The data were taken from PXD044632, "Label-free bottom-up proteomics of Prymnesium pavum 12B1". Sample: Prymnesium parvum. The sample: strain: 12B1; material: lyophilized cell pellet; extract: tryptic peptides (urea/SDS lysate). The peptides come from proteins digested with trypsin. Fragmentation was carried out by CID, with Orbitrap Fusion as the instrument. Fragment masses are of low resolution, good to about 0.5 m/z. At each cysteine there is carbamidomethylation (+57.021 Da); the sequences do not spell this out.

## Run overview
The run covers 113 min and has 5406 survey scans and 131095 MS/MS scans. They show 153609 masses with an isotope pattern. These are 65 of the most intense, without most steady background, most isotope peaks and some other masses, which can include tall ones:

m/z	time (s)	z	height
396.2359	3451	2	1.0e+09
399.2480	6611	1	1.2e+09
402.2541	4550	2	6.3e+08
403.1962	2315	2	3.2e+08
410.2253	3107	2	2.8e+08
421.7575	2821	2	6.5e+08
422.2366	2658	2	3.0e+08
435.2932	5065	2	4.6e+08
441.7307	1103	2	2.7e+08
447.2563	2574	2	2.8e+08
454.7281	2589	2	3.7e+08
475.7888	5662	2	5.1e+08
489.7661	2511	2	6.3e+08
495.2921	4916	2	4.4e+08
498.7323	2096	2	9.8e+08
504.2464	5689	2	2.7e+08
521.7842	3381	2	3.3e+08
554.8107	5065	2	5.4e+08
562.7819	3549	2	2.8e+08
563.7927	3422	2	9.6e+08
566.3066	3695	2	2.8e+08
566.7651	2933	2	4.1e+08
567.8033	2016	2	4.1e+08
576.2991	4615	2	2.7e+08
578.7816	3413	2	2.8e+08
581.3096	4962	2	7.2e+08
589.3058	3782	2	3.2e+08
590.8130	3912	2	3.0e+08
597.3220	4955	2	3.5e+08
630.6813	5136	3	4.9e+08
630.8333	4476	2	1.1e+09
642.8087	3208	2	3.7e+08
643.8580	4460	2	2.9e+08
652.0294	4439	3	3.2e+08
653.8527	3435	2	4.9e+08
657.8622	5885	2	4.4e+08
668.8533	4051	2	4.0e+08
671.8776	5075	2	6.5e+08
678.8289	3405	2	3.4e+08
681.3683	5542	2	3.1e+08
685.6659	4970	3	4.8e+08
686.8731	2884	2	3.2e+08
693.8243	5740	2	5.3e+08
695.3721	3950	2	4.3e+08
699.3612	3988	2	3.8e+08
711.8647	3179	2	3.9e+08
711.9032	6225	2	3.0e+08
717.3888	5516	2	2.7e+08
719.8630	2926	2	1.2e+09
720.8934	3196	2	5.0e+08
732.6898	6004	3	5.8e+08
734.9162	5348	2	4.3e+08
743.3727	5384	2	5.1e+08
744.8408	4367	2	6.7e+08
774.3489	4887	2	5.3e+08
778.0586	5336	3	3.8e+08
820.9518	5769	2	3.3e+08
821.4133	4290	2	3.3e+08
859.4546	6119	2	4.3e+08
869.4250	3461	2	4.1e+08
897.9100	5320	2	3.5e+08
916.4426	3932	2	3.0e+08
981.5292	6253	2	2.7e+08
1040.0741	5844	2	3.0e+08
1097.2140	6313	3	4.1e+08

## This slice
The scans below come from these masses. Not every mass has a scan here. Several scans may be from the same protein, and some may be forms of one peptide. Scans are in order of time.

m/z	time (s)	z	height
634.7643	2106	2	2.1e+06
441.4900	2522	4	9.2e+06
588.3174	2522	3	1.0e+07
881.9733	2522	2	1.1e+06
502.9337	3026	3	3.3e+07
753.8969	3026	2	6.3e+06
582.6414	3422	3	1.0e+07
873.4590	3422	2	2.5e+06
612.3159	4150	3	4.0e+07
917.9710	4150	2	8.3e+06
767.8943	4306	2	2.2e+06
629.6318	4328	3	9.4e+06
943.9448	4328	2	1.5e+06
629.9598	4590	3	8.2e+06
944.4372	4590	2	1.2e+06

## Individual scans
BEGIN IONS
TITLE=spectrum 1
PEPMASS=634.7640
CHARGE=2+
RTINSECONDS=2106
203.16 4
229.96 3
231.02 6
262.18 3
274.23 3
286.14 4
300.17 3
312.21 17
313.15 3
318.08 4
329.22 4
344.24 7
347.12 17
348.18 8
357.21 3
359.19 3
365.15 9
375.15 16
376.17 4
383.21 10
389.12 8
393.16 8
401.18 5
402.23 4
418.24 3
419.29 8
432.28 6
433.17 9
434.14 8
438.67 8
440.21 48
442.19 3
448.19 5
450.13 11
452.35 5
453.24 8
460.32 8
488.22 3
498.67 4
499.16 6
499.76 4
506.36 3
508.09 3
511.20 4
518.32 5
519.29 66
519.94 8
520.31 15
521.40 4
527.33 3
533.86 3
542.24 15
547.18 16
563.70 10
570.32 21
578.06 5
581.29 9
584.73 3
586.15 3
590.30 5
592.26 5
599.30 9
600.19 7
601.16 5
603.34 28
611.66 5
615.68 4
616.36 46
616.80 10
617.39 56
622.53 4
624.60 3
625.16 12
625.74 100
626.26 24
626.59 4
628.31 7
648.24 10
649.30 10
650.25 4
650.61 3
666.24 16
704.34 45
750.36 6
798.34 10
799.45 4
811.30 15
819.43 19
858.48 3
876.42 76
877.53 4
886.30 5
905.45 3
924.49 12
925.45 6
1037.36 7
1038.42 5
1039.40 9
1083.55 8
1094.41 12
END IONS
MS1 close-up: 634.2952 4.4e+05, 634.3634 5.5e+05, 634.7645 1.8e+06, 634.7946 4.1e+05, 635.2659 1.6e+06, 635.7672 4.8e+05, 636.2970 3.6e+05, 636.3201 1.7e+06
Likeliest peptide: (fo)-NSYGDTYGAHR
Posterior probability: 85%
Marked peaks:
  312.21 y2
  383.21 y3
  440.21 y4
  603.34 y5
  704.34 y6
  819.43 y7
  876.42 y8
  438.67 y8++
  1039.40 y9
  563.70 y10++
  393.16 b3
  450.13 b4
  666.24 b6
  886.30 b8
  1094.41 b10
  375.15 b3-H2O
  433.17 b4-NH3
  547.18 b5-H2O
  648.24 b6-H2O
  649.30 b6-NH3
  811.30 b7-H2O
  365.15 a3
  625.74 precursor-H2O++
  650.25 b6-NH3 iso1
  877.53 y8 iso1

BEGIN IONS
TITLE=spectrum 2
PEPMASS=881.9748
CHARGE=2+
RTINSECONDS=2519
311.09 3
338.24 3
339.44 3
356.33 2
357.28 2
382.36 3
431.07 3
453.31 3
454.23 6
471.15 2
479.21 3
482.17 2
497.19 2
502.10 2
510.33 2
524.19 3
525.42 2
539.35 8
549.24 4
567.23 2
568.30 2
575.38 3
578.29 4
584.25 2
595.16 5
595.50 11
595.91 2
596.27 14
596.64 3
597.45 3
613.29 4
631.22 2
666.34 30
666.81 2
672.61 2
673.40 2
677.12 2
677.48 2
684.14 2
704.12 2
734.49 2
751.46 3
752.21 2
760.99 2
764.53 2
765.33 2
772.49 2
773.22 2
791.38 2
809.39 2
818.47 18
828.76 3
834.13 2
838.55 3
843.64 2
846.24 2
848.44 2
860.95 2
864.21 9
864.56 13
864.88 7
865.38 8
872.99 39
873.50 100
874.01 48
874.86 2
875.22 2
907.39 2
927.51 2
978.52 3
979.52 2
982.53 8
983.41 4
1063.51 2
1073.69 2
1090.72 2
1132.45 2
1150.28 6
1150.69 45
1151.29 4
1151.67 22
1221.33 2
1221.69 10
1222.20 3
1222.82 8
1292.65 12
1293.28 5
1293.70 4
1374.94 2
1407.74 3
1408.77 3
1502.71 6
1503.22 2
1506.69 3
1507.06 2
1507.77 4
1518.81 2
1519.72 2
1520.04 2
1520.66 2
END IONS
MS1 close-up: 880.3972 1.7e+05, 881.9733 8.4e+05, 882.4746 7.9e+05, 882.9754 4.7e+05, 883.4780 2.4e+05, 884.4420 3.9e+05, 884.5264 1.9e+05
Likeliest peptide: QKVDAAPAPIVYHEPK
Posterior probability: 99%
Marked peaks:
  510.33 y4
  673.40 y5
  772.49 y6
  982.53 y8
  1150.69 y10
  1221.69 y11
  1292.65 y12
  1407.74 y13
  1506.69 y14
  613.29 b6
  1519.72 b14
  338.24 b3-H2O
  453.31 b4-H2O
  454.23 b4-NH3
  524.19 b5-H2O
  595.50 b6-H2O
  596.27 b6-NH3
  1502.71 b14-NH3
  872.99 precursor-H2O++
  983.41 y8 iso1
  1408.77 y13 iso1

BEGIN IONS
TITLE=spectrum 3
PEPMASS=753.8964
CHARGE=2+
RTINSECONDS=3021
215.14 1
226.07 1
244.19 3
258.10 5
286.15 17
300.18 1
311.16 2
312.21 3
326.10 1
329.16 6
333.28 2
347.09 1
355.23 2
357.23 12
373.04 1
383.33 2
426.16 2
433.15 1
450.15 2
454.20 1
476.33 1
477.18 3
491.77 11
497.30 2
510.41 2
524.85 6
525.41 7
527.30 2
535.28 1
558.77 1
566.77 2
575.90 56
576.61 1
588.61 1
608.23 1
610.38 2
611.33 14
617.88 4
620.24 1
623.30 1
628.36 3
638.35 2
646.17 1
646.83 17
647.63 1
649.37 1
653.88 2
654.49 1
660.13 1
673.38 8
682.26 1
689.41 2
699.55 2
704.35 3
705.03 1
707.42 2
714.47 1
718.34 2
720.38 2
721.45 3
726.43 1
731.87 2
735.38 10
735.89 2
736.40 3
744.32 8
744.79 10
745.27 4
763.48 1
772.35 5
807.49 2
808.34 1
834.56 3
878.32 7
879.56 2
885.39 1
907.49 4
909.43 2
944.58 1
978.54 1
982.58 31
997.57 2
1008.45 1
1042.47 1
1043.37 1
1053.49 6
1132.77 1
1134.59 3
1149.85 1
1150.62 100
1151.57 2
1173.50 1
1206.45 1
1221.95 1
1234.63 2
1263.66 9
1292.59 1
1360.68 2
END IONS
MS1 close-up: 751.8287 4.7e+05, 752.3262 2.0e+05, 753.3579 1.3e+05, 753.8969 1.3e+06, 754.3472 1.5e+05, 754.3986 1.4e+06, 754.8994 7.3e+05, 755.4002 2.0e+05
Relative to scan 2, the neutral mass is about 256.16 Da lighter. The peaks in common include scan 2's y4, y5, y6, y8 and y10. Moved by the same mass: that scan's b6 to 357.23 (b4 here), b14 to 1263.66 (b12 here).
Likeliest peptide: VDAAPAPIVYHEPK
Posterior probability: 99%
Marked peaks:
  244.19 y2
  510.41 y4
  673.38 y5
  772.35 y6
  982.58 y8
  491.77 y8++
  1053.49 y9
  527.30 y9++
  1150.62 y10
  575.90 y10++
  611.33 y11++
  646.83 y12++
  704.35 y13++
  286.15 b3
  357.23 b4
  525.41 b6
  735.38 b8
  834.56 b9
  1134.59 b11
  1263.66 b12
  355.23 y3-H2O
  718.34 b8-NH3
  258.10 a3
  329.16 a4
  426.16 a5
  497.30 a6
  707.42 a8
  744.79 precursor-H2O++
  1151.57 y10 iso1

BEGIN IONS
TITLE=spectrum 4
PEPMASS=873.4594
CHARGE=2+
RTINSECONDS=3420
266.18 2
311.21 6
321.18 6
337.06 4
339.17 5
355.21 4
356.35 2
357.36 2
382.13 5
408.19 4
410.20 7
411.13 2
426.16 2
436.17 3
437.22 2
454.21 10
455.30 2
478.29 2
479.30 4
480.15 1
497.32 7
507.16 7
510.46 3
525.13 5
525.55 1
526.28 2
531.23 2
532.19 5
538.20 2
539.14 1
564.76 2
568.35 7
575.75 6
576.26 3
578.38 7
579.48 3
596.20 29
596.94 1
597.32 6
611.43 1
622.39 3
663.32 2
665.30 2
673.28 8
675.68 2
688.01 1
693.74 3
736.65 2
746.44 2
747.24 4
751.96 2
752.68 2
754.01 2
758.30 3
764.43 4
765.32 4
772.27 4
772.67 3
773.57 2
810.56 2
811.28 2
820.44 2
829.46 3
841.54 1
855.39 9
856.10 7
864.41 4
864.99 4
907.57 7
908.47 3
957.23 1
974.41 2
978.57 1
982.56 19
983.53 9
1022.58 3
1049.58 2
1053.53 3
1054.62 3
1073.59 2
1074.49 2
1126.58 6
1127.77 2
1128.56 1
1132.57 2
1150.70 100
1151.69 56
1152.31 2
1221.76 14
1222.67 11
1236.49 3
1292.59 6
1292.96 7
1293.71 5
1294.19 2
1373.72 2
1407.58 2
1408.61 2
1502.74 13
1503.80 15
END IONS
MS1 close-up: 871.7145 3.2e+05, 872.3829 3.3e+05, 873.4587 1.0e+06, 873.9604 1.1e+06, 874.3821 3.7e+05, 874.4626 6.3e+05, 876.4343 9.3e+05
Against scan 2, the neutral mass is about 17.03 Da lighter. The peaks in common include that scan's y5, y6, y8, y10, y11 and y12. Shifted by that mass: that scan's b6 to 596.20, b14 to 1502.74.
Likeliest peptide: (pyro)-QKVDAAPAPIVYHEPK
Posterior probability: 99%
Marked peaks:
  673.28 y5
  772.27 y6
  982.56 y8
  1053.53 y9
  1150.70 y10
  1221.76 y11
  1292.59 y12
  754.01 y14++
  339.17 b3
  454.21 b4
  525.13 b5
  596.20 b6
  764.43 b8
  1073.59 b11
  1236.49 b12
  1502.74 b14
  355.21 y3-H2O
  321.18 b3-H2O
  436.17 b4-H2O
  507.16 b5-H2O
  578.38 b6-H2O
  746.44 b8-H2O
  311.21 a3
  497.32 a5
  568.35 a6
  356.35 y3-H2O iso1
  455.30 b4 iso1
  579.48 b6-H2O iso1
  983.53 y8 iso1
  1151.69 y10 iso1
  1222.67 y11 iso1

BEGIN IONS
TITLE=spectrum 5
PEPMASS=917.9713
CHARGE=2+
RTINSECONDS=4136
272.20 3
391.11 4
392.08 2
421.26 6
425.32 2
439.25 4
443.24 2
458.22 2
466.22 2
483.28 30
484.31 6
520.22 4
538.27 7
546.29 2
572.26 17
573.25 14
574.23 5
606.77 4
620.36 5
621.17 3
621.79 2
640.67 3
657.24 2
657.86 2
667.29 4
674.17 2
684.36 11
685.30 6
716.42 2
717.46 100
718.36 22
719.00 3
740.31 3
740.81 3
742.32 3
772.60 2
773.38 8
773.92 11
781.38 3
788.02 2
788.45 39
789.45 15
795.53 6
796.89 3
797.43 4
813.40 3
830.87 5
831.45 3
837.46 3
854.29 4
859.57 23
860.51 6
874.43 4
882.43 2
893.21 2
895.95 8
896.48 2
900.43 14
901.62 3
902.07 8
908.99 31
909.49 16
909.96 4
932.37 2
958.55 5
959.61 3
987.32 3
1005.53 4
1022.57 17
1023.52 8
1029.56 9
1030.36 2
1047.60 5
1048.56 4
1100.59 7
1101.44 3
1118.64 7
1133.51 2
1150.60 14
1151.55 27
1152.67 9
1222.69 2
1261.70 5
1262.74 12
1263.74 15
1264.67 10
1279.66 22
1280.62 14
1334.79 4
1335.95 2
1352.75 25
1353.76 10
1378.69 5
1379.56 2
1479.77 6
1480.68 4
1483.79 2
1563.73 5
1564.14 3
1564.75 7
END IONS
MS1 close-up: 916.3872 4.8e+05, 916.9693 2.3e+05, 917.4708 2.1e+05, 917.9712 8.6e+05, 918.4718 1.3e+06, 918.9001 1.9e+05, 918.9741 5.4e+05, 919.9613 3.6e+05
Likeliest peptide: ELLTVEQYAAPHPNPR
Posterior probability: 99%
Marked peaks:
  272.20 y2
  483.28 y4
  620.36 y5
  717.46 y6
  788.45 y7
  859.57 y8
  1022.57 y9
  1150.60 y10
  1279.66 y11
  1378.69 y12
  1479.77 y13
  813.40 b7
  1047.60 b9
  1118.64 b10
  1352.75 b12
  1563.73 b14
  466.22 y4-NH3
  1005.53 y9-NH3
  1261.70 y11-H2O
  439.25 b4-H2O
  538.27 b5-H2O
  795.53 b7-H2O
  958.55 b8-H2O
  1029.56 b9-H2O
  1100.59 b10-H2O
  1334.79 b12-H2O
  908.99 precursor-H2O++
  484.31 y4 iso1
  718.36 y6 iso1
  789.45 y7 iso1
  860.51 y8 iso1
  1023.52 y9 iso1
  1048.56 b9 iso1
  1101.44 b10-H2O iso1
  1280.62 y11 iso1
  1335.95 b12-H2O iso1
  1353.76 b12 iso1
  1379.56 y12 iso1
  1480.68 y13 iso1

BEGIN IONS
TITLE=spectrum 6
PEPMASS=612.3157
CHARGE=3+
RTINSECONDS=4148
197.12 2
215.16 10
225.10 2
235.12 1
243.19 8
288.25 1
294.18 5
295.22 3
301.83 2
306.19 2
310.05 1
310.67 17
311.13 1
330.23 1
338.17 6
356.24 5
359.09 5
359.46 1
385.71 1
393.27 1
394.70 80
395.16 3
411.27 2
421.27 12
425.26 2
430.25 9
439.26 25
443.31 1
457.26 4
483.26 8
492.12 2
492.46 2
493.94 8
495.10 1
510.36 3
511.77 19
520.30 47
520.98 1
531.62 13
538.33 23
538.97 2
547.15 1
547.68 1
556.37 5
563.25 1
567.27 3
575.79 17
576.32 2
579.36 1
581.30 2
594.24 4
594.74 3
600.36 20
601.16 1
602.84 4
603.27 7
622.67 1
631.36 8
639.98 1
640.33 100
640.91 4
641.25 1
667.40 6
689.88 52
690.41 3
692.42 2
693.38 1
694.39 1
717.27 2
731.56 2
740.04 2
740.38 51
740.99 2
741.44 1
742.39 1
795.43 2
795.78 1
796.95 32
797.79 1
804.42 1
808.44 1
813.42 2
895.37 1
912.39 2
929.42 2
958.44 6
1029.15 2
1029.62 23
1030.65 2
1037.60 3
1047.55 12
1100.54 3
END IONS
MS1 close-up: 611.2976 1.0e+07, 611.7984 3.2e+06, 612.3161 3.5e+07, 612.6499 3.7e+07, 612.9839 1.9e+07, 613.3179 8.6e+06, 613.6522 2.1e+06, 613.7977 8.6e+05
Same neutral mass as scan 5, in a different charge state and at about the same time. The peaks in common include scan 5's b7, b9 and y4.
Likeliest peptide: ELLTVEQYAAPHPNPR
Posterior probability: 99%
Marked peaks:
  483.26 y4
  310.67 y5++
  394.70 y7++
  430.25 y8++
  511.77 y9++
  575.79 y10++
  640.33 y11++
  689.88 y12++
  740.38 y13++
  796.95 y14++
  531.62 y14+++
  243.19 b2
  356.24 b3
  457.26 b4
  556.37 b5
  813.42 b7
  1047.55 b9
  603.27 y5-NH3
  225.10 b2-H2O
  338.17 b3-H2O
  439.26 b4-H2O
  538.33 b5-H2O
  667.40 b6-H2O
  1029.62 b9-H2O
  1100.54 b10-H2O
  215.16 a2
  421.27 y11-H2O+++ or y8-H2O++
  1030.65 b9-H2O iso1

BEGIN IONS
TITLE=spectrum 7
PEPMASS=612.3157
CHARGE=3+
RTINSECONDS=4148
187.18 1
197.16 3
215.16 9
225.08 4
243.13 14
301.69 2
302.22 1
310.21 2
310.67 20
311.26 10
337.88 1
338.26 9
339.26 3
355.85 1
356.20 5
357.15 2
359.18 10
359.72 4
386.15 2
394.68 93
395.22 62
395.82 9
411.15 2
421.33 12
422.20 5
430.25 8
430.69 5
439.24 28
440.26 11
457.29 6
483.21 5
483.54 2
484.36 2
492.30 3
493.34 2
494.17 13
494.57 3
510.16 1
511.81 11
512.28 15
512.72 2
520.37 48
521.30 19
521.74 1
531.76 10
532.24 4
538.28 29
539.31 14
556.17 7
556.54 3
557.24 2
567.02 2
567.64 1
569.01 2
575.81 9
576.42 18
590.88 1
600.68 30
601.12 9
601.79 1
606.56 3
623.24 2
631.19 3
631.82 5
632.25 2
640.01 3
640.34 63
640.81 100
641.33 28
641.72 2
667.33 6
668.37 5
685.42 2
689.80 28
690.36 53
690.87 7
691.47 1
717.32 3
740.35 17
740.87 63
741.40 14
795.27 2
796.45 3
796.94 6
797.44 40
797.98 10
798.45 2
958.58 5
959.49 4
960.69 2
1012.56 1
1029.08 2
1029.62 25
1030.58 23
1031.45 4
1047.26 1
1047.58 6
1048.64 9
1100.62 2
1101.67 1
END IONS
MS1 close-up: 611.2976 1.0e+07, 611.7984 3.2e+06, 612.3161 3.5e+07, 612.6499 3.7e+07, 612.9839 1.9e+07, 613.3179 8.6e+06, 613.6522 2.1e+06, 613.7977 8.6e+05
The same precursor as scan 6 and at about the same time. Shared peaks include scan 6's y8++, y9++, y10++, y11++, y12++, y13++, y14++ and y14+++.
Likeliest peptide: ELLTVEQYAAPHPNPR
Posterior probability: 99%
Marked peaks:
  483.21 y4
  310.67 y5++
  717.32 y6
  359.18 y6++
  394.68 y7++
  430.25 y8++
  511.81 y9++
  575.81 y10++
  640.81 y11++
  689.80 y12++
  740.35 y13++
  494.17 y13+++
  796.94 y14++
  531.76 y14+++
  243.13 b2
  356.20 b3
  457.29 b4
  556.17 b5
  1047.58 b9
  225.08 b2-H2O
  338.26 b3-H2O
  439.24 b4-H2O
  538.28 b5-H2O
  667.33 b6-H2O
  796.45 b7-NH3
  958.58 b8-H2O
  1029.62 b9-H2O
  215.16 a2
  440.26 b4-H2O iso1
  539.31 b5-H2O iso1

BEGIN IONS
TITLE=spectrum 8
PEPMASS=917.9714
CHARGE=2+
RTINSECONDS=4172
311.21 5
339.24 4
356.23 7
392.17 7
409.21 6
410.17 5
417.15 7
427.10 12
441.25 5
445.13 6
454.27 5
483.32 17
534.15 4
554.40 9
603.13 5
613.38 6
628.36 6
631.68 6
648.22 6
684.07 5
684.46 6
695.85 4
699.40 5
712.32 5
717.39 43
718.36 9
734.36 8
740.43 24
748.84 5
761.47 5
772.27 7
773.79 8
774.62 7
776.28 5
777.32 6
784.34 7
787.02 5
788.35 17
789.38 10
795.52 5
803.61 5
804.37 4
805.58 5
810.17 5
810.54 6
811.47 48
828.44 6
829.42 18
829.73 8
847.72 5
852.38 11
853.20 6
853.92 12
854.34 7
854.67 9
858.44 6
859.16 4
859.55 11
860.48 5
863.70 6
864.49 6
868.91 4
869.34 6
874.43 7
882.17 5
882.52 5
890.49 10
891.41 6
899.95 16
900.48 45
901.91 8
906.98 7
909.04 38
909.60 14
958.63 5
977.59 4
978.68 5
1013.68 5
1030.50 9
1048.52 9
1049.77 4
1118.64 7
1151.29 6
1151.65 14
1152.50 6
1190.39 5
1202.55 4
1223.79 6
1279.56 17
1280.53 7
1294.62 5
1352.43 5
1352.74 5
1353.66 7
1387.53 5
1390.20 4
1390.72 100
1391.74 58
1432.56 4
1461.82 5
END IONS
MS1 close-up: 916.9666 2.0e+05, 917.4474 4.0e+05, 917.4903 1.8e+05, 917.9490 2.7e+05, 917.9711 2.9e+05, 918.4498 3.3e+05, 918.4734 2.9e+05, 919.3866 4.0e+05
Same precursor as scan 5. Recurring here: scan 5's b10, b12, y4, y6, y7, y8 and y11.
Likeliest peptide: ELLTVEQYAAPHPNPR
Posterior probability: 85%
Marked peaks:
  483.32 y4
  717.39 y6
  788.35 y7
  859.55 y8
  1279.56 y11
  740.43 y13++
  853.92 y15++
  356.23 b3
  1118.64 b10
  1352.74 b12
  699.40 y6-H2O
  1461.82 y13-H2O
  795.52 b7-H2O
  958.63 b8-H2O
  1030.50 b9-NH3
  909.04 precursor-H2O++
  718.36 y6 iso1
  789.38 y7 iso1
  860.48 y8 iso1
  1280.53 y11 iso1

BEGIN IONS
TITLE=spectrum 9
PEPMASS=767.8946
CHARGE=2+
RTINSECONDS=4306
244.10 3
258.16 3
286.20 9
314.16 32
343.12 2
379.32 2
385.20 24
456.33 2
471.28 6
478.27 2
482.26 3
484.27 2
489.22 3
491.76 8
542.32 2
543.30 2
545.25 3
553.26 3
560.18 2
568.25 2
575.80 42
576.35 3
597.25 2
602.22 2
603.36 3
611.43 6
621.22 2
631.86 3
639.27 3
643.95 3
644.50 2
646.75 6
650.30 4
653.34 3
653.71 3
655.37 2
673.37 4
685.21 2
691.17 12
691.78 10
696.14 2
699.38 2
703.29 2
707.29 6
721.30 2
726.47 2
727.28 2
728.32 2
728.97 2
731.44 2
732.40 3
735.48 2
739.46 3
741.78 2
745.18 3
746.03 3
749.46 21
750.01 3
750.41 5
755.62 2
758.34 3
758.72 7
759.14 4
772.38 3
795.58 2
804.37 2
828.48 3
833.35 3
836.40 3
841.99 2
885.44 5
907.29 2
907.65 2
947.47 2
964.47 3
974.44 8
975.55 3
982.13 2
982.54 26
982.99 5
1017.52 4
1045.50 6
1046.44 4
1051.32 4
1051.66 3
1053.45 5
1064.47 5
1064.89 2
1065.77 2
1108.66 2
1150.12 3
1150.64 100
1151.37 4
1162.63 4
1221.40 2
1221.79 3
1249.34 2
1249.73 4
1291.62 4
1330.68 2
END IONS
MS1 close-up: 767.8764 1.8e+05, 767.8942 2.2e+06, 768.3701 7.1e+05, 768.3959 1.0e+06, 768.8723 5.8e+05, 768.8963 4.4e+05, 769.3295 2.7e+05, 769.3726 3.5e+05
Relative to scan 3, the neutral mass is about 28.00 Da heavier. Recurring here: that scan's y2, y5, y6, y8, y10 and y10++. Moved by the same mass: scan 3's b3 to 314.16, b4 to 385.20, b6 to 553.26, b11 to 1162.63, b12 to 1291.62.
Likeliest peptide: (fo)-VDAAPAPIVYHEPK
Posterior probability: 90%
Marked peaks:
  244.10 y2
  673.37 y5
  772.38 y6
  885.44 y7
  982.54 y8
  1150.64 y10
  575.80 y10++
  314.16 b3
  385.20 b4
  482.26 b5
  553.26 b6
  650.30 b7
  1162.63 b11
  1291.62 b12
  964.47 y8-H2O
  286.20 a3

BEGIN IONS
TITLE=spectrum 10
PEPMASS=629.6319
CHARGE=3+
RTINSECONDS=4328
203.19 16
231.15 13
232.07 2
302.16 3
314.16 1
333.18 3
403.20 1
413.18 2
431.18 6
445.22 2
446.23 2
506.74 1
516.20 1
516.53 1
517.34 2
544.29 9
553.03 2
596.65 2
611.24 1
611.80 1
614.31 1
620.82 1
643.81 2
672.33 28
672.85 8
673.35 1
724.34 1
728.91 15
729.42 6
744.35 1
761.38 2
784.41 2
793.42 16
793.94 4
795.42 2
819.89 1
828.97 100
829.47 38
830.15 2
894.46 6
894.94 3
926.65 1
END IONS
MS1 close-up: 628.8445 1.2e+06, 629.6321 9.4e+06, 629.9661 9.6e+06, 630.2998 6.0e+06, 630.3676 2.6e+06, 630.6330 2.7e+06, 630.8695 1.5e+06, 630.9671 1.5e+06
Likeliest peptide: VMAEIGCNHMGNLEIAK
Posterior probability: 99%
Marked peaks:
  672.33 y12++
  728.91 y13++
  793.42 y14++
  828.97 y15++
  894.46 y16++
  596.65 y16+++
  231.15 b2
  302.16 b3
  431.18 b4
  544.29 b5
  413.18 b4-H2O
  203.19 a2

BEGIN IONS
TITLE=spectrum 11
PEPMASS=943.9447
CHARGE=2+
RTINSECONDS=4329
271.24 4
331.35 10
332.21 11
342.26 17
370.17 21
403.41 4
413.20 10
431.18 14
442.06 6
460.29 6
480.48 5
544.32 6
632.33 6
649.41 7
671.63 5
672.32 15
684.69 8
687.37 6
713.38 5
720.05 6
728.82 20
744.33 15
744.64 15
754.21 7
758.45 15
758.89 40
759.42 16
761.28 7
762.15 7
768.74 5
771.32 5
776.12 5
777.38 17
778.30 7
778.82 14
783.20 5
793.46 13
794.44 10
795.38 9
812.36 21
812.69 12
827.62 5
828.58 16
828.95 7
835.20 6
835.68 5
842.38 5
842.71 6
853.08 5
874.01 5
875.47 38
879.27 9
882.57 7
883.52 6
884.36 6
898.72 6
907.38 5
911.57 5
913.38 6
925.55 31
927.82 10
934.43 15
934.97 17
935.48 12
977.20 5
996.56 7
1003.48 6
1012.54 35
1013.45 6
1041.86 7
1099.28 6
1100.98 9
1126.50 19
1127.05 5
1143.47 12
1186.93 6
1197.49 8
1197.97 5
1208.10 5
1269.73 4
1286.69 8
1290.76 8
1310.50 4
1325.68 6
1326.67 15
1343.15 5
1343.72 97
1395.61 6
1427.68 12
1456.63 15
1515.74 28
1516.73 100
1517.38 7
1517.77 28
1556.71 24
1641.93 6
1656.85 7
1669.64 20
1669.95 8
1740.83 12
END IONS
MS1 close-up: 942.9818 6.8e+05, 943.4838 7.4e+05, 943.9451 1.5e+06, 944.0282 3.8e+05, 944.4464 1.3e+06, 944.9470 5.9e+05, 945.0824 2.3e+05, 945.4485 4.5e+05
The same neutral mass as scan 10, in a different charge state and at about the same time. Shared peaks include that scan's b4, b5, y12++, y13++, y14++ and y15++.
Likeliest peptide: VMAEIGCNHMGNLEIAK
Posterior probability: 99%
Marked peaks:
  331.35 y3
  460.29 y4
  687.37 y6
  744.64 y7
  875.47 y8
  1012.54 y9
  1286.69 y11
  1343.72 y12
  672.32 y12++
  1456.63 y13
  728.82 y13++
  793.46 y14++
  1656.85 y15
  828.95 y15++
  431.18 b4
  544.32 b5
  761.28 b7
  1143.47 b10
  1427.68 b13
  1556.71 b14
  778.82 b14++
  1669.64 b15
  1740.83 b16
  1269.73 y11-NH3
  1325.68 y12-H2O
  1326.67 y12-NH3
  413.20 b4-H2O
  1126.50 y10 or b10-NH3
  934.97 precursor-H2O++
  1013.45 y9 iso1

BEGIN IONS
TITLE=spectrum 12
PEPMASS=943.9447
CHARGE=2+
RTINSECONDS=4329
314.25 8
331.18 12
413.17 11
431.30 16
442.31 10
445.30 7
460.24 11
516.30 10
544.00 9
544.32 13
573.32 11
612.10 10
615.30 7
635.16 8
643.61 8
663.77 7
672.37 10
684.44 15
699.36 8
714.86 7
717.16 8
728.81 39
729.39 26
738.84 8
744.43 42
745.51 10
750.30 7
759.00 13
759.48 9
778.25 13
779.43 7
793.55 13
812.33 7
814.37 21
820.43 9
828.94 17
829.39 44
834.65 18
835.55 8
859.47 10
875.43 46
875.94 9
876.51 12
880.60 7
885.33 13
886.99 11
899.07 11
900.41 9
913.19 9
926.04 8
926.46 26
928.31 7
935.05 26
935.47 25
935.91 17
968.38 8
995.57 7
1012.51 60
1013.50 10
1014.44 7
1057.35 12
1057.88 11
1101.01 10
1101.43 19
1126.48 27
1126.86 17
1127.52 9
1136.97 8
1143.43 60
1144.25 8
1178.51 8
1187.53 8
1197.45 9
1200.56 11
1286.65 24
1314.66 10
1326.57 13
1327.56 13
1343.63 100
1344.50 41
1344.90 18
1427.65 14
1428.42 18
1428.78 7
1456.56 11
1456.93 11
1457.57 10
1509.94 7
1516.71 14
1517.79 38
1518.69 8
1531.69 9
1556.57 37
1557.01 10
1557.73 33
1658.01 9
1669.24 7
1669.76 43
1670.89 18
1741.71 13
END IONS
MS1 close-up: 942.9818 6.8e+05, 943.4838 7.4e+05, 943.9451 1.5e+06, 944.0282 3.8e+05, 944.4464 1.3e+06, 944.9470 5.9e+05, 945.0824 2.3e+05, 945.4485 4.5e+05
The same precursor as scan 11 and at about the same time. Shared peaks include that scan's y9, y11, y12, y12++, y13, y13++, y14++ and y15++.
Likeliest peptide: VMAEIGCNHMGNLEIAK
Posterior probability: 99%
Marked peaks:
  331.18 y3
  460.24 y4
  744.43 y7
  875.43 y8
  1012.51 y9
  1286.65 y11
  1343.63 y12
  672.37 y12++
  1456.56 y13
  728.81 y13++
  793.55 y14++
  829.39 y15++
  431.30 b4
  544.32 b5
  1143.43 b10
  1200.56 b11
  1314.66 b12
  1427.65 b13
  1556.57 b14
  1669.76 b15
  314.25 y3-NH3
  442.31 y4-H2O
  995.57 y9-NH3
  1326.57 y12-NH3
  413.17 b4-H2O
  516.30 a5
  573.32 y5 or a6
  1126.48 y10 or b10-NH3
  935.05 precursor-H2O++
  745.51 y7 iso1
  1013.50 y9 iso1
  1144.25 b10 iso1
  1327.56 y12-NH3 iso1
  1344.50 y12 iso1
  1670.89 b15 iso1

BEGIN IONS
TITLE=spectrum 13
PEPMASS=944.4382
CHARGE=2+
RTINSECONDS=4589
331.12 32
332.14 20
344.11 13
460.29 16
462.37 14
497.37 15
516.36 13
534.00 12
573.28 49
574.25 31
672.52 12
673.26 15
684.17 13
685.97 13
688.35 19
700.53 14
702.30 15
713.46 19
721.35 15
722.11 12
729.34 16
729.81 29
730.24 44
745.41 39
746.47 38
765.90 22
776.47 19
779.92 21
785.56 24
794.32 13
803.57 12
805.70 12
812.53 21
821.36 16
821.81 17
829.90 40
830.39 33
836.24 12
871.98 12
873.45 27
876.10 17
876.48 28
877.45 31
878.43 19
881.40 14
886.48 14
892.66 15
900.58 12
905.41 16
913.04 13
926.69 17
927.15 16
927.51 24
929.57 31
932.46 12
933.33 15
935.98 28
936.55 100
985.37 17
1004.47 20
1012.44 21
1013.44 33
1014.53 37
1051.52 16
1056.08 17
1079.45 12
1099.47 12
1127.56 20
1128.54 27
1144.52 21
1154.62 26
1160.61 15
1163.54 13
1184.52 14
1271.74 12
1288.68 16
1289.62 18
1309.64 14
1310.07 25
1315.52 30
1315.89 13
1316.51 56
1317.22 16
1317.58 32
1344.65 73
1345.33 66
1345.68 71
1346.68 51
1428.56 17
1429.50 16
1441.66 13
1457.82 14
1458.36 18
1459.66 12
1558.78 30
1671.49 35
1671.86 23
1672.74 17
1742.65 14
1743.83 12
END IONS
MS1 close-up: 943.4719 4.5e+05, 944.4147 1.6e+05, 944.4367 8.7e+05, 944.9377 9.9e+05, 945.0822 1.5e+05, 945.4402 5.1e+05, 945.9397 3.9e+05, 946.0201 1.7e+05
Likeliest peptide: VMAEIGCNHMGDLEIAK
Posterior probability: 99%
Marked peaks:
  331.12 y3
  460.29 y4
  573.28 y5
  688.35 y6
  745.41 y7
  876.48 y8
  1013.44 y9
  1127.56 y10
  1344.65 y12
  1457.82 y13
  729.34 y13++
  1012.44 b9
  1315.52 b12
  1428.56 b13
  516.36 a5
  1429.50 b13 iso1

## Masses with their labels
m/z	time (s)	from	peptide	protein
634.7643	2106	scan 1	(fo)-NSYGDTYGAHR	PseI/NeuA/B-like domain-containing protein (A0AB34JWN8)
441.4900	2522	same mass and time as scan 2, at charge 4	QKVDAAPAPIVYHEPK	PseI/NeuA/B-like domain-containing protein (A0AB34JWN8)
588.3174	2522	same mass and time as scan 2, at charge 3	QKVDAAPAPIVYHEPK	PseI/NeuA/B-like domain-containing protein (A0AB34JWN8)
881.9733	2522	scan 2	QKVDAAPAPIVYHEPK	PseI/NeuA/B-like domain-containing protein (A0AB34JWN8)
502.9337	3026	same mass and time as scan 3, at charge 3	VDAAPAPIVYHEPK	PseI/NeuA/B-like domain-containing protein (A0AB34JWN8)
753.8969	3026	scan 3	VDAAPAPIVYHEPK	PseI/NeuA/B-like domain-containing protein (A0AB34JWN8)
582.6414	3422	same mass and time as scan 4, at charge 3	(pyro)-QKVDAAPAPIVYHEPK	PseI/NeuA/B-like domain-containing protein (A0AB34JWN8)
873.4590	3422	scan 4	(pyro)-QKVDAAPAPIVYHEPK	PseI/NeuA/B-like domain-containing protein (A0AB34JWN8)
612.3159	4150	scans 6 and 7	ELLTVEQYAAPHPNPR	PseI/NeuA/B-like domain-containing protein (A0AB34JWN8)
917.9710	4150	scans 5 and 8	ELLTVEQYAAPHPNPR	PseI/NeuA/B-like domain-containing protein (A0AB34JWN8)
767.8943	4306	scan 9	(fo)-VDAAPAPIVYHEPK	PseI/NeuA/B-like domain-containing protein (A0AB34JWN8)
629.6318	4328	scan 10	VMAEIGCNHMGNLEIAK	PseI/NeuA/B-like domain-containing protein (A0AB34JWN8)
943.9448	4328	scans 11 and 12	VMAEIGCNHMGNLEIAK	PseI/NeuA/B-like domain-containing protein (A0AB34JWN8)
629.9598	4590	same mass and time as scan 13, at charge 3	VMAEIGCNHMGDLEIAK	PseI/NeuA/B-like domain-containing protein (A0AB34JWN8) (or a close relative)
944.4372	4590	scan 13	VMAEIGCNHMGDLEIAK	PseI/NeuA/B-like domain-containing protein (A0AB34JWN8) (or a close relative)

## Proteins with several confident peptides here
- Scans 1, 2, 3, 4, 5, 6, 7, 8, 9, 10, 11, 12 and 13: 6 peptides of PseI/NeuA/B-like domain-containing protein (AB1Y20_020291, A0AB34JWN8). These scans cover residues 6-38 and 61-87 of its 312 residues. 1 of the peptides could also come from a close relative.